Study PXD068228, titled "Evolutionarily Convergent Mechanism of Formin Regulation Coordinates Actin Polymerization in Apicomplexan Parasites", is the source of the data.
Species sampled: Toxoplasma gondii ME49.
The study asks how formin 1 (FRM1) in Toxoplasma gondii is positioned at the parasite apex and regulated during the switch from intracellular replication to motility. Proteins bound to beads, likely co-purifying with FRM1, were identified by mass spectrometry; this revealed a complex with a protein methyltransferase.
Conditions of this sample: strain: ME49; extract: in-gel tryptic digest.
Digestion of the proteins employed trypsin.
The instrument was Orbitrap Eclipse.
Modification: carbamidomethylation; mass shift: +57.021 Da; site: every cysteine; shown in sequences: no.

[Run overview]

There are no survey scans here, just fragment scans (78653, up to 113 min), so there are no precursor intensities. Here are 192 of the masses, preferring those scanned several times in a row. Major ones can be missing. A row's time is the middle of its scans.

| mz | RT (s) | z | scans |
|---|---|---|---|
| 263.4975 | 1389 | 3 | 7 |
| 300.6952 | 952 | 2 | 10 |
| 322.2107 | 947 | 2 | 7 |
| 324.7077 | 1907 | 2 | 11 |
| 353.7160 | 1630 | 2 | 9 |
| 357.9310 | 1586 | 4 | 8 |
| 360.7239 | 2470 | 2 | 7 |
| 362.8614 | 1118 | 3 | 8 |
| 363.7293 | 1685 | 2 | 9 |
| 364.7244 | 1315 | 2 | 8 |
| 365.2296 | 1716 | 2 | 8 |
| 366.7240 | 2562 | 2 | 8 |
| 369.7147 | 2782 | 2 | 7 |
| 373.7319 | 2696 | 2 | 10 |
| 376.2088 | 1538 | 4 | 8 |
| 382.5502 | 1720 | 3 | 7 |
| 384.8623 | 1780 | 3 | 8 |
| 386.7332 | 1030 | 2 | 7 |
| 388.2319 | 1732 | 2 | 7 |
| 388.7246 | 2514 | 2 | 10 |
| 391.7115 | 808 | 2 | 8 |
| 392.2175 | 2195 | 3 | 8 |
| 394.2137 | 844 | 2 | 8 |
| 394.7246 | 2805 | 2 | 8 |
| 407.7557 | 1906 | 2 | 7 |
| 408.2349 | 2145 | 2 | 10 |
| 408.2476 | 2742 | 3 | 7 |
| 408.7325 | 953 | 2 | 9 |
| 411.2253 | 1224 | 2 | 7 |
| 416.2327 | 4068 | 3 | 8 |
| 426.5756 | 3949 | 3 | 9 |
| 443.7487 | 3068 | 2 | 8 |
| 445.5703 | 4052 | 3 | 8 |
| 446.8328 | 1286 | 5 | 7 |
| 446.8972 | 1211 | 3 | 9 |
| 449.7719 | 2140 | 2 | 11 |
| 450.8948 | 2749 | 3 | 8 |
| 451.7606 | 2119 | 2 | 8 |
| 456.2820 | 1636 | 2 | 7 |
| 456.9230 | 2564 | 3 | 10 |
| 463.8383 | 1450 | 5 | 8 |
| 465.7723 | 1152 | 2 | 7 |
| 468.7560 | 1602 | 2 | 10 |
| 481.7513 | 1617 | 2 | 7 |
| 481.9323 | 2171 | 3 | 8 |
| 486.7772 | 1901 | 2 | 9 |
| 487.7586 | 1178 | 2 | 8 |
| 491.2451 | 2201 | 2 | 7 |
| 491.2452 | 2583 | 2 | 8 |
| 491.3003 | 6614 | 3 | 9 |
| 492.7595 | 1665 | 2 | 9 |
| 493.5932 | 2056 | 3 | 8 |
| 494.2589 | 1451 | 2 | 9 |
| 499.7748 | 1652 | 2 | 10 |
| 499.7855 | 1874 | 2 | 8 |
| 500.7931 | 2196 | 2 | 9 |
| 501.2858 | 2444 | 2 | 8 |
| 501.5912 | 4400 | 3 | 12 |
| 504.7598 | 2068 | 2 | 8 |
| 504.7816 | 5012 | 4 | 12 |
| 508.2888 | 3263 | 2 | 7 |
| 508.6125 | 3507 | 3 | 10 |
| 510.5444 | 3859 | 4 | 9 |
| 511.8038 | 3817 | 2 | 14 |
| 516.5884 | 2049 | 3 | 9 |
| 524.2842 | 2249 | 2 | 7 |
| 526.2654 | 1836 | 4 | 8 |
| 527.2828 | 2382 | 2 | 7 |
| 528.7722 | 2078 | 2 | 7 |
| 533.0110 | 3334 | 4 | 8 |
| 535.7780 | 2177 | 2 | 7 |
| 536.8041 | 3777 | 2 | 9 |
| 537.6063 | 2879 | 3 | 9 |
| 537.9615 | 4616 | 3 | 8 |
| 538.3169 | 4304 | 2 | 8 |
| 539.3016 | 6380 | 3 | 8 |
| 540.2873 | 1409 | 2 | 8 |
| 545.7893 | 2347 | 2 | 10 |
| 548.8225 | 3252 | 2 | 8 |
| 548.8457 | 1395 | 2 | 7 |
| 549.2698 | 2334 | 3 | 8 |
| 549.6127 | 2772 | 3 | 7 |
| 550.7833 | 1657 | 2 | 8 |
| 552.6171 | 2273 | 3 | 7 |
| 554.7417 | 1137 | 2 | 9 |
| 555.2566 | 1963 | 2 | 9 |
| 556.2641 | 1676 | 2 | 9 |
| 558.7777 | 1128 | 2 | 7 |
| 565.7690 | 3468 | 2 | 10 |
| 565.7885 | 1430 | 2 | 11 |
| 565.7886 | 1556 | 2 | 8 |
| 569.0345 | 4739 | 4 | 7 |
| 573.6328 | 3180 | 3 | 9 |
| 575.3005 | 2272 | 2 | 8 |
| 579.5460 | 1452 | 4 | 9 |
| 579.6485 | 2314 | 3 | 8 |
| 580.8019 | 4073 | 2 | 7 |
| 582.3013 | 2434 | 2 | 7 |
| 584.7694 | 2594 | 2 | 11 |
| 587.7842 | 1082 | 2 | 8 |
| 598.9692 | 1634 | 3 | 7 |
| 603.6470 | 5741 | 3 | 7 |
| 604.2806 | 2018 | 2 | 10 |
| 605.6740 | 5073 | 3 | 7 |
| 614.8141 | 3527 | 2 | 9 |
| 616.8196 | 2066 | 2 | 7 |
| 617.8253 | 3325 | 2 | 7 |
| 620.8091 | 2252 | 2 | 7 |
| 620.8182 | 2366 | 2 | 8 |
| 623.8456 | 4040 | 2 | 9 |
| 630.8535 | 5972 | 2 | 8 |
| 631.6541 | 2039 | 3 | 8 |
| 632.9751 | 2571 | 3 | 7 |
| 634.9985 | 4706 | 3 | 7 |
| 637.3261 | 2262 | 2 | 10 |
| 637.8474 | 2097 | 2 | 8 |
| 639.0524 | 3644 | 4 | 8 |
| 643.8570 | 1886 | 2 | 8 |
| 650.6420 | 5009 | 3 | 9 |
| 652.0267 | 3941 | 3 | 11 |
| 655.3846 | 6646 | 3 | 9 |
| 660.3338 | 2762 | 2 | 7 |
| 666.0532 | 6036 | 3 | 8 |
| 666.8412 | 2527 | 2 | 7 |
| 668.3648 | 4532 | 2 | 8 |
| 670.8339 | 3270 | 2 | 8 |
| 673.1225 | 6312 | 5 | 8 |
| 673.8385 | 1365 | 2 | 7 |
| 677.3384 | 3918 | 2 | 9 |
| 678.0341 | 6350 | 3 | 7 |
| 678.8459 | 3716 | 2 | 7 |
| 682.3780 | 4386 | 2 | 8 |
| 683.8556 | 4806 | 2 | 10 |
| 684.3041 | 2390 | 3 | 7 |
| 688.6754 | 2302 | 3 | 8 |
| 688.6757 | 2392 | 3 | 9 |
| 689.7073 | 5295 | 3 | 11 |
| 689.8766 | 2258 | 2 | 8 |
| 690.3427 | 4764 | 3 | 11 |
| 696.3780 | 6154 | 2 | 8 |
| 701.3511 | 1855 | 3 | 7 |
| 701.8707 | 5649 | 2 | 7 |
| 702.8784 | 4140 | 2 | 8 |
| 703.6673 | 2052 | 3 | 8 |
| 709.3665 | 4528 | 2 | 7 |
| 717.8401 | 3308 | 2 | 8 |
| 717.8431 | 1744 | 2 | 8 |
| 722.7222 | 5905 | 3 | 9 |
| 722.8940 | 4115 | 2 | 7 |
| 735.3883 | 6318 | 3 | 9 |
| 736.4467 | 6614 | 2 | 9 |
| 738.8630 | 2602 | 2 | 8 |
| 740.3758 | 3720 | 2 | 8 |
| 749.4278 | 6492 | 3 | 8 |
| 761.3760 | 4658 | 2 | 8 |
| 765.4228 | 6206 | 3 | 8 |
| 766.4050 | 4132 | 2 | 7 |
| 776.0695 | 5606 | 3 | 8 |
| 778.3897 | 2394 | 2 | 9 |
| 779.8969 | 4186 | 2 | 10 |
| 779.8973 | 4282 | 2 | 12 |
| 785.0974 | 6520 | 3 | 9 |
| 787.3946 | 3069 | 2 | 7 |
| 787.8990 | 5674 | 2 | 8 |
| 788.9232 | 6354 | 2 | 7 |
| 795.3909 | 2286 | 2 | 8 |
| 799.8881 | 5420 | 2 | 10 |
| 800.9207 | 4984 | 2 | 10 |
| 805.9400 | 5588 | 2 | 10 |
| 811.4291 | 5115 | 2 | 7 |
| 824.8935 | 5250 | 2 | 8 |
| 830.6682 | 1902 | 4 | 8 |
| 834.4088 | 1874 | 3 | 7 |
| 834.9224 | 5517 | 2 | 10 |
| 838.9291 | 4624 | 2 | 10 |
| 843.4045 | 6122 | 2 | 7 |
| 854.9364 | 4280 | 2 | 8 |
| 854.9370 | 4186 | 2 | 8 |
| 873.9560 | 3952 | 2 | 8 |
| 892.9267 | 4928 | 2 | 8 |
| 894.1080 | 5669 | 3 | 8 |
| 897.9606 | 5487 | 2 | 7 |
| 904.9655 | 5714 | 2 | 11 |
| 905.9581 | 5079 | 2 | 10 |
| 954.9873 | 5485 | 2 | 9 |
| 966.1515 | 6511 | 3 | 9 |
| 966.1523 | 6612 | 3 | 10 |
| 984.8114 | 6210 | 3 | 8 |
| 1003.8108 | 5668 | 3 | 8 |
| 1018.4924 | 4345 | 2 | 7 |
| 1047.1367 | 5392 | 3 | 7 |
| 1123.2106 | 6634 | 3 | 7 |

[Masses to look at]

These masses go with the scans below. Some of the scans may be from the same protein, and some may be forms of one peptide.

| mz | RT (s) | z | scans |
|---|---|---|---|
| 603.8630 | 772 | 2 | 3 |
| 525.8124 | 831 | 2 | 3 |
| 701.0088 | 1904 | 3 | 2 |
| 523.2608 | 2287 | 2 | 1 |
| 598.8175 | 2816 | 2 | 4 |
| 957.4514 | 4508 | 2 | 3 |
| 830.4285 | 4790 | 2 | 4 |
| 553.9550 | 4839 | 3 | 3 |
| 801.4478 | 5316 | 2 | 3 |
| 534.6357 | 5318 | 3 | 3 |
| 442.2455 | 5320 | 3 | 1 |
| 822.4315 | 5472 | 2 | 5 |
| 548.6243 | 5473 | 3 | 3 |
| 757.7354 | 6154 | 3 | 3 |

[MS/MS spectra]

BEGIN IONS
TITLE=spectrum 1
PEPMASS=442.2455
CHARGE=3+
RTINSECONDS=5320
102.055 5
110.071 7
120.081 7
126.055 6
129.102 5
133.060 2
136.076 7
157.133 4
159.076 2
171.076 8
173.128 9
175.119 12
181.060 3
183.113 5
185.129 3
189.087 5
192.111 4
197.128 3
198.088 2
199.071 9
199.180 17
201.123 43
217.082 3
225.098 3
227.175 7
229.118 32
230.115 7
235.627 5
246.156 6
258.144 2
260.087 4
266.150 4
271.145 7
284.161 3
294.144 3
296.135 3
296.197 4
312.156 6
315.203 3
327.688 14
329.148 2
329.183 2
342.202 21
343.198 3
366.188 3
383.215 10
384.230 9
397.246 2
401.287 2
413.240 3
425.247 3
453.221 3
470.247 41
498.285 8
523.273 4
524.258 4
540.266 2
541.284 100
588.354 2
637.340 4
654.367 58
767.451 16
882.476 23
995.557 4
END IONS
Fragment matches: a1 = 102.06 | imm(H) = 110.07 | internal-LA-CO = 157.13 | internal-AS = 159.08 | internal-SL-CO = 173.13 | y1 = 175.12 | internal-SL-H2O = 183.11 | internal-LA = 185.13 | a2 = 189.09 | y3²⁺ = 192.11 | b2-H2O = 199.07 | internal-LL-CO = 199.18 | internal-SL = 201.12 | b2 = 217.08 | internal-SH = 225.10 | internal-LL = 227.18 | internal-LD = 229.12 | y4²⁺ = 235.63 | y2 = 246.16 | y5²⁺ = 271.15 | internal-ASH = 296.14 | b3-H2O = 312.16 | y6²⁺ = 327.69 | internal-LLD = 342.20 | y3-NH3 = 366.19 | y3 = 383.22 | y7²⁺ = 384.23 | internal-DLLA = 413.24 | y4-NH3 = 453.22 | y4 = 470.25 | y9²⁺ = 498.29 | y5-H2O = 523.27 | y5-NH3 = 524.26 | b5-H2O = 540.27 | y5 = 541.28 | y6-NH3 = 637.34 | y6 = 654.37 | y7 = 767.45 | y8 = 882.48 | y9 = 995.56
Proposed sequence: ESLLDLLASHAR
Chance of being right: 0.99
Runners-up: none
Protein: t-SNARE coiled-coil homology domain-containing protein (TGRH88_023510, A0A7J6K925)

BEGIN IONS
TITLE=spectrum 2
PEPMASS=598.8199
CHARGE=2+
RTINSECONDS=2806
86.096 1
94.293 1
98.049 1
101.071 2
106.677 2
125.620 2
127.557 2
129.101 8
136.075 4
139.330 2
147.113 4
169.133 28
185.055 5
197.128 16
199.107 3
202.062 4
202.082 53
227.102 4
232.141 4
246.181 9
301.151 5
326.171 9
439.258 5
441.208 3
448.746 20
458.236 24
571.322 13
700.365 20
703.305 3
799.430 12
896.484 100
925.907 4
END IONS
Fragment matches: imm(L/I) = 86.10 | internal-VP-CO = 169.13 | b2-NH3 = 185.06 | internal-VP = 197.13 | internal-PE-CO = 199.11 | b2 = 202.08 | internal-PE = 227.10 | y2 = 232.14 | b3 = 301.15 | internal-PVE = 326.17 | internal-PVEI = 439.26 | y4-NH3 = 441.21 | y8²⁺ = 448.75 | y4 = 458.24 | y5 = 571.32 | y6 = 700.37 | y7 = 799.43 | y8 = 896.48
Proposed sequence: SNVPVEIPEGR
Chance of being right: 0.99
Runners-up: none
Protein: t-SNARE coiled-coil homology domain-containing protein (TGRH88_023510, A0A7J6K925)

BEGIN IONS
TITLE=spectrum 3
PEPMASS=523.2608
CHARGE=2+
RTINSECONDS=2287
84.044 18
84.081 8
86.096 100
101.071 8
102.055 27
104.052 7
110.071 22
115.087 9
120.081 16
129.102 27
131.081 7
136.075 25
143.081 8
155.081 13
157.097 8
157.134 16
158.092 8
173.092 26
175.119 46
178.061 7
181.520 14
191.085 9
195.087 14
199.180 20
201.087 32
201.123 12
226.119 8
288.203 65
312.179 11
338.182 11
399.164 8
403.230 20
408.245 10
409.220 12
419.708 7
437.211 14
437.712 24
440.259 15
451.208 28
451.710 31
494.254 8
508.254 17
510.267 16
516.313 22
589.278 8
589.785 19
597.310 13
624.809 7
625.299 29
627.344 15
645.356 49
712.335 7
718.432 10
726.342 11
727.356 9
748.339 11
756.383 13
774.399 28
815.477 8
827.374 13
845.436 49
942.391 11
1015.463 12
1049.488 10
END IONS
Fragment matches: imm(E-H2O) = 84.04 | imm(L/I) = 86.10 | a1 = 102.06 | internal-AA-CO = 115.09 | internal-AA = 143.08 | y1-NH3 = 158.09 | a2 = 173.09 | y1 = 175.12 | b2 = 201.09 | y2 = 288.20 | y3 = 403.23 | y4 = 516.31 | y5-H2O = 627.34 | y5 = 645.36 | y6-H2O = 756.38 | y6 = 774.40 | y7 = 845.44
Proposed sequence: EAAEELDLR
Chance of being right: 0.99
Runners-up: none
Protein: t-SNARE coiled-coil homology domain-containing protein (TGRH88_023510, A0A7J6K925)

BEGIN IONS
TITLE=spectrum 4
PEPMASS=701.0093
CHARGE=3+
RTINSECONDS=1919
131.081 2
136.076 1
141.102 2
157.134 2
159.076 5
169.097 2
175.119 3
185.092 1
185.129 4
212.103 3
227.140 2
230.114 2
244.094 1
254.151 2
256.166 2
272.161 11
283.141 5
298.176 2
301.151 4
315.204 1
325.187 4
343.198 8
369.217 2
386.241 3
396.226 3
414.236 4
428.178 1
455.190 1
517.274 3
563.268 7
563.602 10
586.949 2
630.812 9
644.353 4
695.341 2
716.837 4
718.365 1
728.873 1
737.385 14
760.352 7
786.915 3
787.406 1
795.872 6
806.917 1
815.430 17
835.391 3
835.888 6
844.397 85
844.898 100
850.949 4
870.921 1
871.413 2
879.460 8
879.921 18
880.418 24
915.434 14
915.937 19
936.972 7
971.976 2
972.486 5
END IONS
Fragment matches: a2 = 131.08 | internal-AP-CO = 141.10 | internal-AL-CO = 157.13 | b2 = 159.08 | internal-AP = 169.10 | y1 = 175.12 | internal-AL = 185.13 | b3-H2O = 254.15 | internal-ALA = 256.17 | b3 = 272.16 | a4 = 315.20 | b4-H2O = 325.19 | b4 = 343.20 | a5 = 386.24 | b5-H2O = 396.23 | b5 = 414.24 | internal-PASGD = 428.18 | y5 = 517.27 | y11²⁺ = 630.81 | precursor-NH3³⁺ = 695.34 | y13²⁺ = 716.84 | y14²⁺ = 760.35 | y15²⁺ = 795.87 | y16-H2O²⁺ = 835.39 | y16-NH3²⁺ = 835.89 | y16²⁺ = 844.40 | y16²⁺ 13C = 844.90 | y17²⁺ = 879.92 | y17²⁺ 13C = 880.42 | y18²⁺ = 915.43 | y18²⁺ 13C = 915.94 | y19²⁺ = 971.98
Proposed sequence: SALAAPASGDCAEVQRPASSR
Chance of being right: 0.99
Runners-up: none
Protein: t-SNARE coiled-coil homology domain-containing protein (TGRH88_023510, A0A7J6K925)

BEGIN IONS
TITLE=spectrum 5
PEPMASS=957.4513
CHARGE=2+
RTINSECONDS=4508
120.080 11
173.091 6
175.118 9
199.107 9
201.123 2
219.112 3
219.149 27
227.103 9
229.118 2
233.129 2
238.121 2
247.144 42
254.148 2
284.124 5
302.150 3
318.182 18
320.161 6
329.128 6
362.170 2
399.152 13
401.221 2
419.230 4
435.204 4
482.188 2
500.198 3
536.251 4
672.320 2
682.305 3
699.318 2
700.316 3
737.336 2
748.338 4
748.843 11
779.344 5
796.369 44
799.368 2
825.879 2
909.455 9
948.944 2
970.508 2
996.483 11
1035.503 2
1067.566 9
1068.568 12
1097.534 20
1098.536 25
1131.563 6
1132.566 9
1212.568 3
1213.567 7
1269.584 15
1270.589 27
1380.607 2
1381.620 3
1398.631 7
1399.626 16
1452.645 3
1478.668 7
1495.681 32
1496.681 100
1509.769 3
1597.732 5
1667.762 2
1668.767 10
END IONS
Fragment matches: imm(F) = 120.08 | internal-AT = 173.09 | y1 = 175.12 | internal-TP = 199.11 | internal-SL = 201.12 | internal-FA = 219.11 | a2 = 219.15 | internal-PE = 227.10 | b2 = 247.14 | internal-PEG = 284.12 | internal-FAT-H2O = 302.15 | b3 = 318.18 | internal-FAT = 320.16 | internal-PYT = 362.17 | internal-PEGD = 399.15 | b4-H2O = 401.22 | b4 = 419.23 | y3 = 435.20 | internal-PEGDT = 500.20 | y4 = 536.25 | y5 = 699.32 | y13²⁺ = 748.34 | y6-NH3 = 779.34 | y6 = 796.37 | b8-H2O = 799.37 | y15-NH3²⁺ = 825.88 | y7 = 909.46 | precursor-NH3²⁺ = 948.94 | y8 = 996.48 | y9 = 1097.53 | y9 13C = 1098.54 | y10 = 1212.57 | y11 = 1269.58 | y12-H2O = 1380.61 | y12 = 1398.63 | y13-NH3 = 1478.67 | y13 = 1495.68 | y15 = 1667.76
Proposed sequence: VFATPEGDTSLPYTMER
Chance of being right: 0.99
Runners-up: none
Protein: Rhoptry kinase family protein ROP11 (Incomplete catalytic triad) (ROP11, S8G6C2)

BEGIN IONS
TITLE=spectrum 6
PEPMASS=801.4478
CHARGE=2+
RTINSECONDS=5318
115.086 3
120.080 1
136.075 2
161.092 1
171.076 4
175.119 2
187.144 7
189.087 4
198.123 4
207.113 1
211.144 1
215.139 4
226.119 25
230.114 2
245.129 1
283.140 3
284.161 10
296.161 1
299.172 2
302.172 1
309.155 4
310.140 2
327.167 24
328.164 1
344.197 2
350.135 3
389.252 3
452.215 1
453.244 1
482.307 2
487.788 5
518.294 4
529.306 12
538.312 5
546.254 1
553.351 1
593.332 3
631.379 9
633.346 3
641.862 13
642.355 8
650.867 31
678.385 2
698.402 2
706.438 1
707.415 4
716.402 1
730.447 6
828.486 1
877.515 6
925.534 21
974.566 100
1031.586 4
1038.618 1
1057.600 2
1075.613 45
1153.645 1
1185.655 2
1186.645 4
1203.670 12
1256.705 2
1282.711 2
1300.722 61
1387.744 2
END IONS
Fragment matches: imm(F) = 120.08 | a2 = 161.09 | b2-H2O = 171.08 | y1 = 175.12 | internal-TL-CO = 187.14 | b2 = 189.09 | internal-PQ-CO = 198.12 | internal-LP = 211.14 | internal-TL = 215.14 | internal-PQ = 226.12 | internal-QT = 230.11 | internal-PF = 245.13 | b3-H2O = 284.16 | b3 = 302.17 | internal-PQT-H2O = 309.16 | internal-PQT = 327.17 | internal-PFV = 344.20 | y3 = 389.25 | y8²⁺ = 487.79 | y4 = 518.29 | y9-H2O²⁺ = 529.31 | y9²⁺ = 538.31 | y10-H2O²⁺ = 593.33 | y5 = 631.38 | y11-H2O²⁺ = 641.86 | y11-NH3²⁺ = 642.36 | y11²⁺ = 650.87 | y12-H2O²⁺ = 698.40 | y12²⁺ = 707.42 | y6 = 730.45 | y7 = 877.52 | y8 = 974.57 | y9-H2O = 1057.60 | y9 = 1075.61 | y10-H2O = 1185.66 | y10-NH3 = 1186.65 | y10 = 1203.67 | y11-H2O = 1282.71 | y11 = 1300.72
Proposed sequence: STLPQTPFVIETLR
Chance of being right: 0.99
Runners-up: none
Protein: Rhoptry kinase family protein ROP11 (Incomplete catalytic triad) (ROP11, S8G6C2)

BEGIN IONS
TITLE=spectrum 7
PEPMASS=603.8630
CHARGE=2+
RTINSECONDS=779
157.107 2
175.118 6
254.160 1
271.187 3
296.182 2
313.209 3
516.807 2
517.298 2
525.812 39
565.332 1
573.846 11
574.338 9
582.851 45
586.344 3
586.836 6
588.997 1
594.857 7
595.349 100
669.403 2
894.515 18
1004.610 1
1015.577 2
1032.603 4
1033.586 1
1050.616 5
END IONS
Fragment matches: y1-H2O = 157.11 | y1 = 175.12 | internal-RP = 254.16 | b2-NH3 = 296.18 | b2 = 313.21 | b9²⁺ = 516.81 | y9-NH3²⁺ = 517.30 | y9²⁺ = 525.81 | precursor-H2O²⁺ = 594.86 | precursor-NH3²⁺ = 595.35 | y6 = 669.40 | y8 = 894.52 | a9 = 1004.61 | b9-NH3 = 1015.58 | b9 = 1032.60 | y9-NH3 = 1033.59 | y9 = 1050.62
Proposed sequence: RRPQPVQVAR
Chance of being right: 0.90
Runners-up: none
Protein: Rhoptry kinase family protein ROP11 (Incomplete catalytic triad) (ROP11, S8G6C2)

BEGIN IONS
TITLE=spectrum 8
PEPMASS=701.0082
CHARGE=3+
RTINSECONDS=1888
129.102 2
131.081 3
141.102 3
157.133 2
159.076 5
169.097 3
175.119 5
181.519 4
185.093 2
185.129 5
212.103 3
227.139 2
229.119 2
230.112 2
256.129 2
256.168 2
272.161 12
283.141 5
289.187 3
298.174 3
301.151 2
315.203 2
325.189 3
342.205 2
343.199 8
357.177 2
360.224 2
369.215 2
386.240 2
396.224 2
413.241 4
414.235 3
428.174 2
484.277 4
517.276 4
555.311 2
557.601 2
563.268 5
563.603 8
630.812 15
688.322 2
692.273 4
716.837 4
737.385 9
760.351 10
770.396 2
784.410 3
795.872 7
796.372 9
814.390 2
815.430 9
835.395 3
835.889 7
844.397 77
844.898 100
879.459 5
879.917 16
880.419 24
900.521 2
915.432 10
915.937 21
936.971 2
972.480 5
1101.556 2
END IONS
The same precursor as scan 4. The peaks in common include scan 4's y5, y11²⁺, y13²⁺, y14²⁺, y15²⁺, y16²⁺, y17²⁺ and y18²⁺.
Fragment matches: a2 = 131.08 | internal-AP-CO = 141.10 | internal-AL-CO = 157.13 | b2 = 159.08 | internal-AP = 169.10 | y1 = 175.12 | internal-AL = 185.13 | internal-EV = 229.12 | internal-PAS = 256.13 | internal-ALA = 256.17 | b3 = 272.16 | a4 = 315.20 | b4-H2O = 325.19 | b4 = 343.20 | internal-EVQ = 357.18 | a5 = 386.24 | b5-H2O = 396.22 | b5 = 414.24 | y5 = 517.28 | y11²⁺ = 630.81 | y12²⁺ = 688.32 | y13²⁺ = 716.84 | y14²⁺ = 760.35 | y7-NH3 = 784.41 | y15²⁺ = 795.87 | y15²⁺ 13C = 796.37 | y16-H2O²⁺ = 835.40 | y16-NH3²⁺ = 835.89 | y16²⁺ = 844.40 | y16²⁺ 13C = 844.90 | y17²⁺ = 879.92 | y17²⁺ 13C = 880.42 | y18²⁺ = 915.43 | y18²⁺ 13C = 915.94
Proposed sequence: SALAAPASGDCAEVQRPASSR
Chance of being right: 0.99
Runners-up: none
Protein: t-SNARE coiled-coil homology domain-containing protein (TGRH88_023510, A0A7J6K925)

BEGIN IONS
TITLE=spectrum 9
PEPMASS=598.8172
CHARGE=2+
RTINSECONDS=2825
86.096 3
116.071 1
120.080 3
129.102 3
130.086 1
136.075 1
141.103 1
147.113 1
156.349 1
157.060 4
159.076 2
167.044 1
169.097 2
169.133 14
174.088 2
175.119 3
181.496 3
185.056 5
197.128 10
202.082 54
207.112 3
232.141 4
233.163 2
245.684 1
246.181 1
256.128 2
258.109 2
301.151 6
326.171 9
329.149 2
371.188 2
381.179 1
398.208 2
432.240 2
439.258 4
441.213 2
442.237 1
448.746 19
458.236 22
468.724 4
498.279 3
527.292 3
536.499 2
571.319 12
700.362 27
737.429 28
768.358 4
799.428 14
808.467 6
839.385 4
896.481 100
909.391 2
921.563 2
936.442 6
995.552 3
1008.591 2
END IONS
Same precursor as scan 2 and at about the same time. Shared peaks include scan 2's b3, y2, y4, y5, y6, y7, y8 and y8²⁺.
Fragment matches: imm(L/I) = 86.10 | internal-VP-CO = 169.13 | a2 = 174.09 | y1 = 175.12 | b2-NH3 = 185.06 | internal-VP = 197.13 | b2 = 202.08 | y2 = 232.14 | b3 = 301.15 | internal-PVE = 326.17 | b4-NH3 = 381.18 | b4 = 398.21 | internal-PVEI = 439.26 | y4-NH3 = 441.21 | y8²⁺ = 448.75 | y4 = 458.24 | y9²⁺ = 498.28 | y5 = 571.32 | y6 = 700.36 | y7 = 799.43 | y8 = 896.48 | y9 = 995.55
Proposed sequence: SNVPVEIPEGR
Chance of being right: 0.99
Runners-up: none
Protein: t-SNARE coiled-coil homology domain-containing protein (TGRH88_023510, A0A7J6K925)

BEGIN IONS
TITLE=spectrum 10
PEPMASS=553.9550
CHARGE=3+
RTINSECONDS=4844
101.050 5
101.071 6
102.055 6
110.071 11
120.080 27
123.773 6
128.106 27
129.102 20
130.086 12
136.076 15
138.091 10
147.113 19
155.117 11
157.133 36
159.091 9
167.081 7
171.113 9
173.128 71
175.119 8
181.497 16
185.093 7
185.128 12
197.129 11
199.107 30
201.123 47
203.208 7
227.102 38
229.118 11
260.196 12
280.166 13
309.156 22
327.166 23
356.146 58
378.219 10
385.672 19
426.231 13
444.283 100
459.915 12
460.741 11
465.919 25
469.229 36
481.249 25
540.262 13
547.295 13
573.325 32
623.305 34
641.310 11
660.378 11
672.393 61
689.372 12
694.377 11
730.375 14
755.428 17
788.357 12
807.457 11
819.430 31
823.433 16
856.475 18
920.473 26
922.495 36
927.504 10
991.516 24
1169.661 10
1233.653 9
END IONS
Fragment matches: imm(E) = 102.06 | y1-H2O = 129.10 | y1-NH3 = 130.09 | y1 = 147.11 | a2 = 173.13 | b2 = 201.12 | y2 = 260.20 | b3-H2O = 280.17 | internal-PEE = 356.15 | y4 = 444.28 | y8²⁺ = 460.74 | internal-PEEL = 469.23 | y5 = 573.33 | y6 = 672.39 | y13²⁺ = 730.38 | y7-CH4SO = 755.43 | y7 = 819.43 | b8-H2O = 823.43 | y8-CH4SO = 856.48 | y8 = 920.47 | y9 = 991.52 | y11 = 1233.65
Proposed sequence: VTPEELATM[Oxidation]VEPSLK
Chance of being right: 0.99
Runners-up: none
Protein: Rhoptry kinase family protein ROP11 (Incomplete catalytic triad) (ROP11, S8G6C2)

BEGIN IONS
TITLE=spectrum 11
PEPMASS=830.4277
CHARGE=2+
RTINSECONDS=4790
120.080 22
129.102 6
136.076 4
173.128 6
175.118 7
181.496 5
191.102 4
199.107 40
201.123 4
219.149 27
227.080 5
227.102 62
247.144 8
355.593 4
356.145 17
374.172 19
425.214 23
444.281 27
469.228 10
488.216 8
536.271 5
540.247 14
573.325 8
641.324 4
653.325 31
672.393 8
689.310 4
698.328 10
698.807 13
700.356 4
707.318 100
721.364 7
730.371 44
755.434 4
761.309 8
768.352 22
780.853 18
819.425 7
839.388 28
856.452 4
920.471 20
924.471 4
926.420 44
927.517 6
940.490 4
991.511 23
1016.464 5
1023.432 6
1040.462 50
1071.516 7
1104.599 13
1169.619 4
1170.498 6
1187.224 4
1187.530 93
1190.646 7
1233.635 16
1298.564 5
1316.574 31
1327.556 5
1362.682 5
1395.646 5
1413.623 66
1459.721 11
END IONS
Same neutral mass as scan 10, at another charge. Shared peaks include that scan's y4, y5, y6, y7, y8, y9, y11 and y13²⁺.
Fragment matches: y1-H2O = 129.10 | a2 = 173.13 | b2 = 201.12 | y4 = 444.28 | y5 = 573.33 | y6 = 672.39 | y13-H2O²⁺ = 721.36 | y13²⁺ = 730.37 | y7-CH4SO = 755.43 | y7 = 819.43 | y8 = 920.47 | b9-CH4SO = 924.47 | y9-CH4SO = 927.52 | y9 = 991.51 | y10 = 1104.60 | y11 = 1233.64 | y12 = 1362.68 | y13 = 1459.72
Proposed sequence: VTPEELATM[Oxidation]VEPSLK
Chance of being right: 0.99
Runners-up: none
Protein: Rhoptry kinase family protein ROP11 (Incomplete catalytic triad) (ROP11, S8G6C2)
Probably co-isolated: VFPEFNSADIDSYR [z=2] - y1 = 175.12 | b2 = 247.14 | y3 = 425.21 | y5 = 653.33 | y6 = 768.35 | y7 = 839.39 | y8 = 926.42 | y9 = 1040.46 | y10 = 1187.53 | y11 = 1316.57 | y12 = 1413.62

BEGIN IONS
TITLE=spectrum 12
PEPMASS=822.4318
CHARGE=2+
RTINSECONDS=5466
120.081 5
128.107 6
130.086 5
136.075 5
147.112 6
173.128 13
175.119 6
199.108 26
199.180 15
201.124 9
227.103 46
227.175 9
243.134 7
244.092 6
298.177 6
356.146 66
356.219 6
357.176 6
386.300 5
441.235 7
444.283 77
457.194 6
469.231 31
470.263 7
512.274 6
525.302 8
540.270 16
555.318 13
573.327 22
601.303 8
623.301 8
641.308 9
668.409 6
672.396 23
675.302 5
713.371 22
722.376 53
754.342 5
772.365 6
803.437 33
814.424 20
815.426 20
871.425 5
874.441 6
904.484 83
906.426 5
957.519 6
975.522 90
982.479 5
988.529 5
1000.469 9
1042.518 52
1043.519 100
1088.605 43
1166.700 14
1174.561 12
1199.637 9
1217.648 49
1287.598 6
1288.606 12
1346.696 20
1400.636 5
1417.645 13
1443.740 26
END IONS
Against scan 11, this peptide measures about 15.99 Da lighter. The peaks in common include scan 11's b2, y4, y5 and y6. Shifted by that mass: that scan's y7 to 803.44, y8 to 904.48, y9 to 975.52, y10 to 1088.61, y11 to 1217.65.
Fragment matches: y1-NH3 = 130.09 | y1 = 147.11 | a2 = 173.13 | internal-TP = 199.11 | b2 = 201.12 | internal-PE = 227.10 | internal-EL = 243.13 | b3 = 298.18 | internal-PEE = 356.15 | y4 = 444.28 | internal-TPEE = 457.19 | internal-PEEL = 469.23 | internal-PEELA = 540.27 | y5-H2O = 555.32 | y5 = 573.33 | y6 = 672.40 | y13-H2O²⁺ = 713.37 | y13²⁺ = 722.38 | y7 = 803.44 | y8 = 904.48 | y9-H2O = 957.52 | y9 = 975.52 | y10 = 1088.61 | y11-H2O = 1199.64 | y11 = 1217.65 | y12 = 1346.70 | y13 = 1443.74
Proposed sequence: VTPEELATMVEPSLK
Chance of being right: 0.99
Runners-up: none
Protein: Rhoptry kinase family protein ROP11 (Incomplete catalytic triad) (ROP11, S8G6C2)

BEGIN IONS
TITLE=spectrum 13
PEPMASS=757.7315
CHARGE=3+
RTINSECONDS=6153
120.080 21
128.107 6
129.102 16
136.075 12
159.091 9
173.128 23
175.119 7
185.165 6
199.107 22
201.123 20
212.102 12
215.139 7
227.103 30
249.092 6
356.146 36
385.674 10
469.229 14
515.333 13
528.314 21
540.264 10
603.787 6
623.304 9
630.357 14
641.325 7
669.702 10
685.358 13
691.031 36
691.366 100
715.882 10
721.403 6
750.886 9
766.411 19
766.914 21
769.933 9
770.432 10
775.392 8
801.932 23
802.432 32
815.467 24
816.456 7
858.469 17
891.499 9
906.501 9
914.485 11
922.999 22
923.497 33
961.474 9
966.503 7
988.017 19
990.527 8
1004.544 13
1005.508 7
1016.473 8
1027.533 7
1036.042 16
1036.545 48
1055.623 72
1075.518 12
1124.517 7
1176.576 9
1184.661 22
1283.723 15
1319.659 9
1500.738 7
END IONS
Compared with scan 10, this peptide measures about 611.33 Da heavier. The peaks in common include that scan's b2. Moved by the same mass, divided by the ion's charge: that scan's y4 to 1055.62 (y9 here), y5 to 1184.66 (y10 here), y6 to 1283.72 (y11 here), y8²⁺ to 766.41 (y13²⁺ here), y13²⁺ to 1036.04 (y18²⁺ here).
Fragment matches: a2 = 173.13 | y1 = 175.12 | b2 = 201.12 | internal-PEE = 356.15 | internal-PEEL = 469.23 | y4 = 515.33 | y9²⁺ = 528.31 | internal-PEELA = 540.26 | y5 = 630.36 | y18³⁺ = 691.03 | y12²⁺ = 715.88 | y13²⁺ = 766.41 | y13²⁺ 13C = 766.91 | y14-CH4SO²⁺ = 769.93 | y14-CH4SO²⁺ 13C = 770.43 | y14²⁺ = 801.93 | y14²⁺ 13C = 802.43 | y15²⁺ = 858.47 | y16-NH3²⁺ = 914.49 | y16²⁺ = 923.00 | y16²⁺ 13C = 923.50 | y18-NH3²⁺ = 1027.53 | y18²⁺ = 1036.04 | y9 = 1055.62 | y10 = 1184.66 | y11 = 1283.72
Proposed sequence: VTPEELATM[Oxidation]VEPSLKDLLNR
Chance of being right: 0.90
Runners-up: none
Protein: Rhoptry kinase family protein ROP11 (Incomplete catalytic triad) (ROP11, S8G6C2)

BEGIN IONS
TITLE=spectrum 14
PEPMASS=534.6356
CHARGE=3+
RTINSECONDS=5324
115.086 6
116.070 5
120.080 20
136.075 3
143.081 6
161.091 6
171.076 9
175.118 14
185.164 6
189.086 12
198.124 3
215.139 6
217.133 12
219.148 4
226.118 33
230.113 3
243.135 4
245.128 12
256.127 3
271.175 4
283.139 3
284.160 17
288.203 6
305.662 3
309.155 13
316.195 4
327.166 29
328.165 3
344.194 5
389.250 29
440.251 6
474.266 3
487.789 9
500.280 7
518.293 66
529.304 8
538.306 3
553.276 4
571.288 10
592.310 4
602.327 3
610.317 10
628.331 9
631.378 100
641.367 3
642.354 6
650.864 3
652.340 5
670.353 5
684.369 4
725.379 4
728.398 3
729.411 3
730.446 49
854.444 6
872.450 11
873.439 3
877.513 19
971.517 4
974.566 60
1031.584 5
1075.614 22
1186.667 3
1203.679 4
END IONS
Same neutral mass as scan 6, in a different charge state and at about the same time. The peaks in common include scan 6's y6, y7, y8, y8²⁺, y9, y9²⁺, y10 and y11²⁺.
Fragment matches: imm(F) = 120.08 | a2 = 161.09 | b2-H2O = 171.08 | y1 = 175.12 | b2 = 189.09 | internal-PQ-CO = 198.12 | internal-TL = 215.14 | internal-PF-CO = 217.13 | internal-PQ = 226.12 | internal-QT = 230.11 | internal-IE = 243.14 | internal-PF = 245.13 | y2-NH3 = 271.18 | b3-H2O = 284.16 | y2 = 288.20 | internal-PQT-H2O = 309.16 | y5²⁺ = 316.20 | internal-PQT = 327.17 | internal-PFV = 344.19 | y3 = 389.25 | internal-TLPQ = 440.25 | y8²⁺ = 487.79 | y4-H2O = 500.28 | y4 = 518.29 | y9-H2O²⁺ = 529.30 | y9²⁺ = 538.31 | internal-PQTPF = 571.29 | b6-H2O = 610.32 | b6 = 628.33 | y5 = 631.38 | y11-NH3²⁺ = 642.35 | y11²⁺ = 650.86 | internal-PQTPFV = 670.35 | b7 = 725.38 | y6 = 730.45 | b8-H2O = 854.44 | b8 = 872.45 | y7 = 877.51 | b9 = 971.52 | y8 = 974.57 | y9 = 1075.61 | y10 = 1203.68
Proposed sequence: STLPQTPFVIETLR
Chance of being right: 0.99
Runners-up: none
Protein: Rhoptry kinase family protein ROP11 (Incomplete catalytic triad) (ROP11, S8G6C2)

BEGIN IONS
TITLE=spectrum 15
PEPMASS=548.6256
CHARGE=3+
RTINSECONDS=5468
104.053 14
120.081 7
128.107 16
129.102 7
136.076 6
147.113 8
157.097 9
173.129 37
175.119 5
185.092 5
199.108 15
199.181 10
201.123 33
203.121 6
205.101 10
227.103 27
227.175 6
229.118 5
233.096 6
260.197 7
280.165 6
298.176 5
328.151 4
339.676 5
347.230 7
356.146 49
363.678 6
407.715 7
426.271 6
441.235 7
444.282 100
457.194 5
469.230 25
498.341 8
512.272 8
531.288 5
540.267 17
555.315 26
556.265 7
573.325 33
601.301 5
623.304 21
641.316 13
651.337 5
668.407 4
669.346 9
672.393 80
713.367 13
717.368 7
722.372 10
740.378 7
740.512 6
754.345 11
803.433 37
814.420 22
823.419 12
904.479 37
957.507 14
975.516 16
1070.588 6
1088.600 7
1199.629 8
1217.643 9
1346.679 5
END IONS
The same neutral mass as scan 12, at another charge and at about the same time. Shared peaks include scan 12's y6, y7, y8, y9, y10, y11, y12 and y13²⁺.
Fragment matches: imm(M) = 104.05 | y1-H2O = 129.10 | y1 = 147.11 | internal-PS-CO = 157.10 | a2 = 173.13 | internal-PS = 185.09 | internal-TP = 199.11 | b2 = 201.12 | internal-TM-CO = 205.10 | internal-PE = 227.10 | internal-VE = 229.12 | internal-TM = 233.10 | y2 = 260.20 | b3-H2O = 280.17 | b3 = 298.18 | internal-TPE = 328.15 | y3 = 347.23 | internal-PEE = 356.15 | y4-H2O = 426.27 | y4 = 444.28 | internal-TPEE = 457.19 | internal-PEEL = 469.23 | internal-PEELA = 540.27 | y5-H2O = 555.32 | b5 = 556.27 | y5 = 573.33 | internal-PEELAT = 641.32 | b6-H2O = 651.34 | b6 = 669.35 | y6 = 672.39 | y13-H2O²⁺ = 713.37 | y13²⁺ = 722.37 | b7 = 740.38 | y7 = 803.43 | b8-H2O = 823.42 | y8 = 904.48 | y9-H2O = 957.51 | y9 = 975.52 | y10-H2O = 1070.59 | y10 = 1088.60 | y11-H2O = 1199.63 | y11 = 1217.64 | y12 = 1346.68
Proposed sequence: VTPEELATMVEPSLK
Chance of being right: 0.99
Runners-up: none
Protein: Rhoptry kinase family protein ROP11 (Incomplete catalytic triad) (ROP11, S8G6C2)

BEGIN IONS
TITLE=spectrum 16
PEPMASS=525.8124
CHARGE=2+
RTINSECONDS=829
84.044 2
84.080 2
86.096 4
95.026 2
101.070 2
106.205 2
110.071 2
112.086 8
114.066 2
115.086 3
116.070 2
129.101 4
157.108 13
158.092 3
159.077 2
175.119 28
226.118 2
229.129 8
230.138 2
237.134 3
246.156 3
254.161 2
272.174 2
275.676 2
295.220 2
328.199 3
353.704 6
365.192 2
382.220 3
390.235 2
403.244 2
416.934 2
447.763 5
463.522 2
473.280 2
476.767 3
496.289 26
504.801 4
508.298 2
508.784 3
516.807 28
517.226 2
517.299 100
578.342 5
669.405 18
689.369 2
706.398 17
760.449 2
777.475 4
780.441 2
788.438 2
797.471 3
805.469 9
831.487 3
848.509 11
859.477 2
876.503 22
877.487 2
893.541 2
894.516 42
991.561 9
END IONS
Against scan 7, this peptide measures about 156.10 Da lighter. The peaks in common include that scan's y1, y6 and y8. Shifted by that mass, divided by the ion's charge: scan 7's b9 to 876.50 (b8 here), y9²⁺ to 447.76 (y8²⁺ here).
Fragment matches: imm(Q-NH3) = 84.04 | imm(Q) = 101.07 | imm(R-NH3) = 112.09 | y1-H2O = 157.11 | y1-NH3 = 158.09 | y1 = 175.12 | internal-PQ = 226.12 | y2-NH3 = 229.13 | b2-NH3 = 237.13 | y2 = 246.16 | b2 = 254.16 | y3-NH3 = 328.20 | b6²⁺ = 353.70 | b3-NH3 = 365.19 | b3 = 382.22 | y8²⁺ = 447.76 | y4 = 473.28 | precursor-H2O²⁺ = 516.81 | precursor-NH3²⁺ = 517.30 | b5 = 578.34 | y6 = 669.41 | b6-NH3 = 689.37 | b6 = 706.40 | a7 = 777.48 | y7-NH3 = 780.44 | b7-NH3 = 788.44 | y7 = 797.47 | b7 = 805.47 | a8 = 848.51 | b8-NH3 = 859.48 | b8 = 876.50 | y8-NH3 = 877.49 | y8 = 894.52
Proposed sequence: RPQPVQVAR
Chance of being right: 0.99
Runners-up: none
Protein: Rhoptry kinase family protein ROP11 (Incomplete catalytic triad) (ROP11, S8G6C2)

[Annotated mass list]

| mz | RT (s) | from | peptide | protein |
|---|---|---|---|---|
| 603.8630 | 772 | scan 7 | RRPQPVQVAR | ROP11 |
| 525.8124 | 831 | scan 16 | RPQPVQVAR | ROP11 |
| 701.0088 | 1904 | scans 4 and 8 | SALAAPASGDCAEVQRPASSR | t-SNARE coiled-coil homology domain-containing protein (A0A7J6K925) |
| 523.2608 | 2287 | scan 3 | EAAEELDLR | t-SNARE coiled-coil homology domain-containing protein (A0A7J6K925) |
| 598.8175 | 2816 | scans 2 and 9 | SNVPVEIPEGR | t-SNARE coiled-coil homology domain-containing protein (A0A7J6K925) |
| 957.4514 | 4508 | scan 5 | VFATPEGDTSLPYTMER | ROP11 |
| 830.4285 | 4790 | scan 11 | VTPEELATM[Oxidation]VEPSLK | ROP11 |
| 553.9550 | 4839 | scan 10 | VTPEELATM[Oxidation]VEPSLK | ROP11 |
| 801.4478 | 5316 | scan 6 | STLPQTPFVIETLR | ROP11 |
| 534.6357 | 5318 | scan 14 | STLPQTPFVIETLR | ROP11 |
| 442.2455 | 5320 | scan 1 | ESLLDLLASHAR | t-SNARE coiled-coil homology domain-containing protein (A0A7J6K925) |
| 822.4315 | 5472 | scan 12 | VTPEELATMVEPSLK | ROP11 |
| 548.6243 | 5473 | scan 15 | VTPEELATMVEPSLK | ROP11 |
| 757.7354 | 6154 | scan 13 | VTPEELATM[Oxidation]VEPSLKDLLNR | ROP11 |

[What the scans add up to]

- Scans 1, 2, 3, 4, 8 and 9: 4 peptides of t-SNARE coiled-coil homology domain-containing protein (TGRH88_023510, A0A7J6K925). These scans cover residues 243-272, 290-301 and 452-462 of its 560 residues.
- Scans 5, 6, 7, 10, 11, 12, 13, 14, 15 and 16: 6 peptides of Rhoptry kinase family protein ROP11 (Incomplete catalytic triad) (ROP11, S8G6C2). These scans cover residues 107-116 and 134-184 of its 525 residues.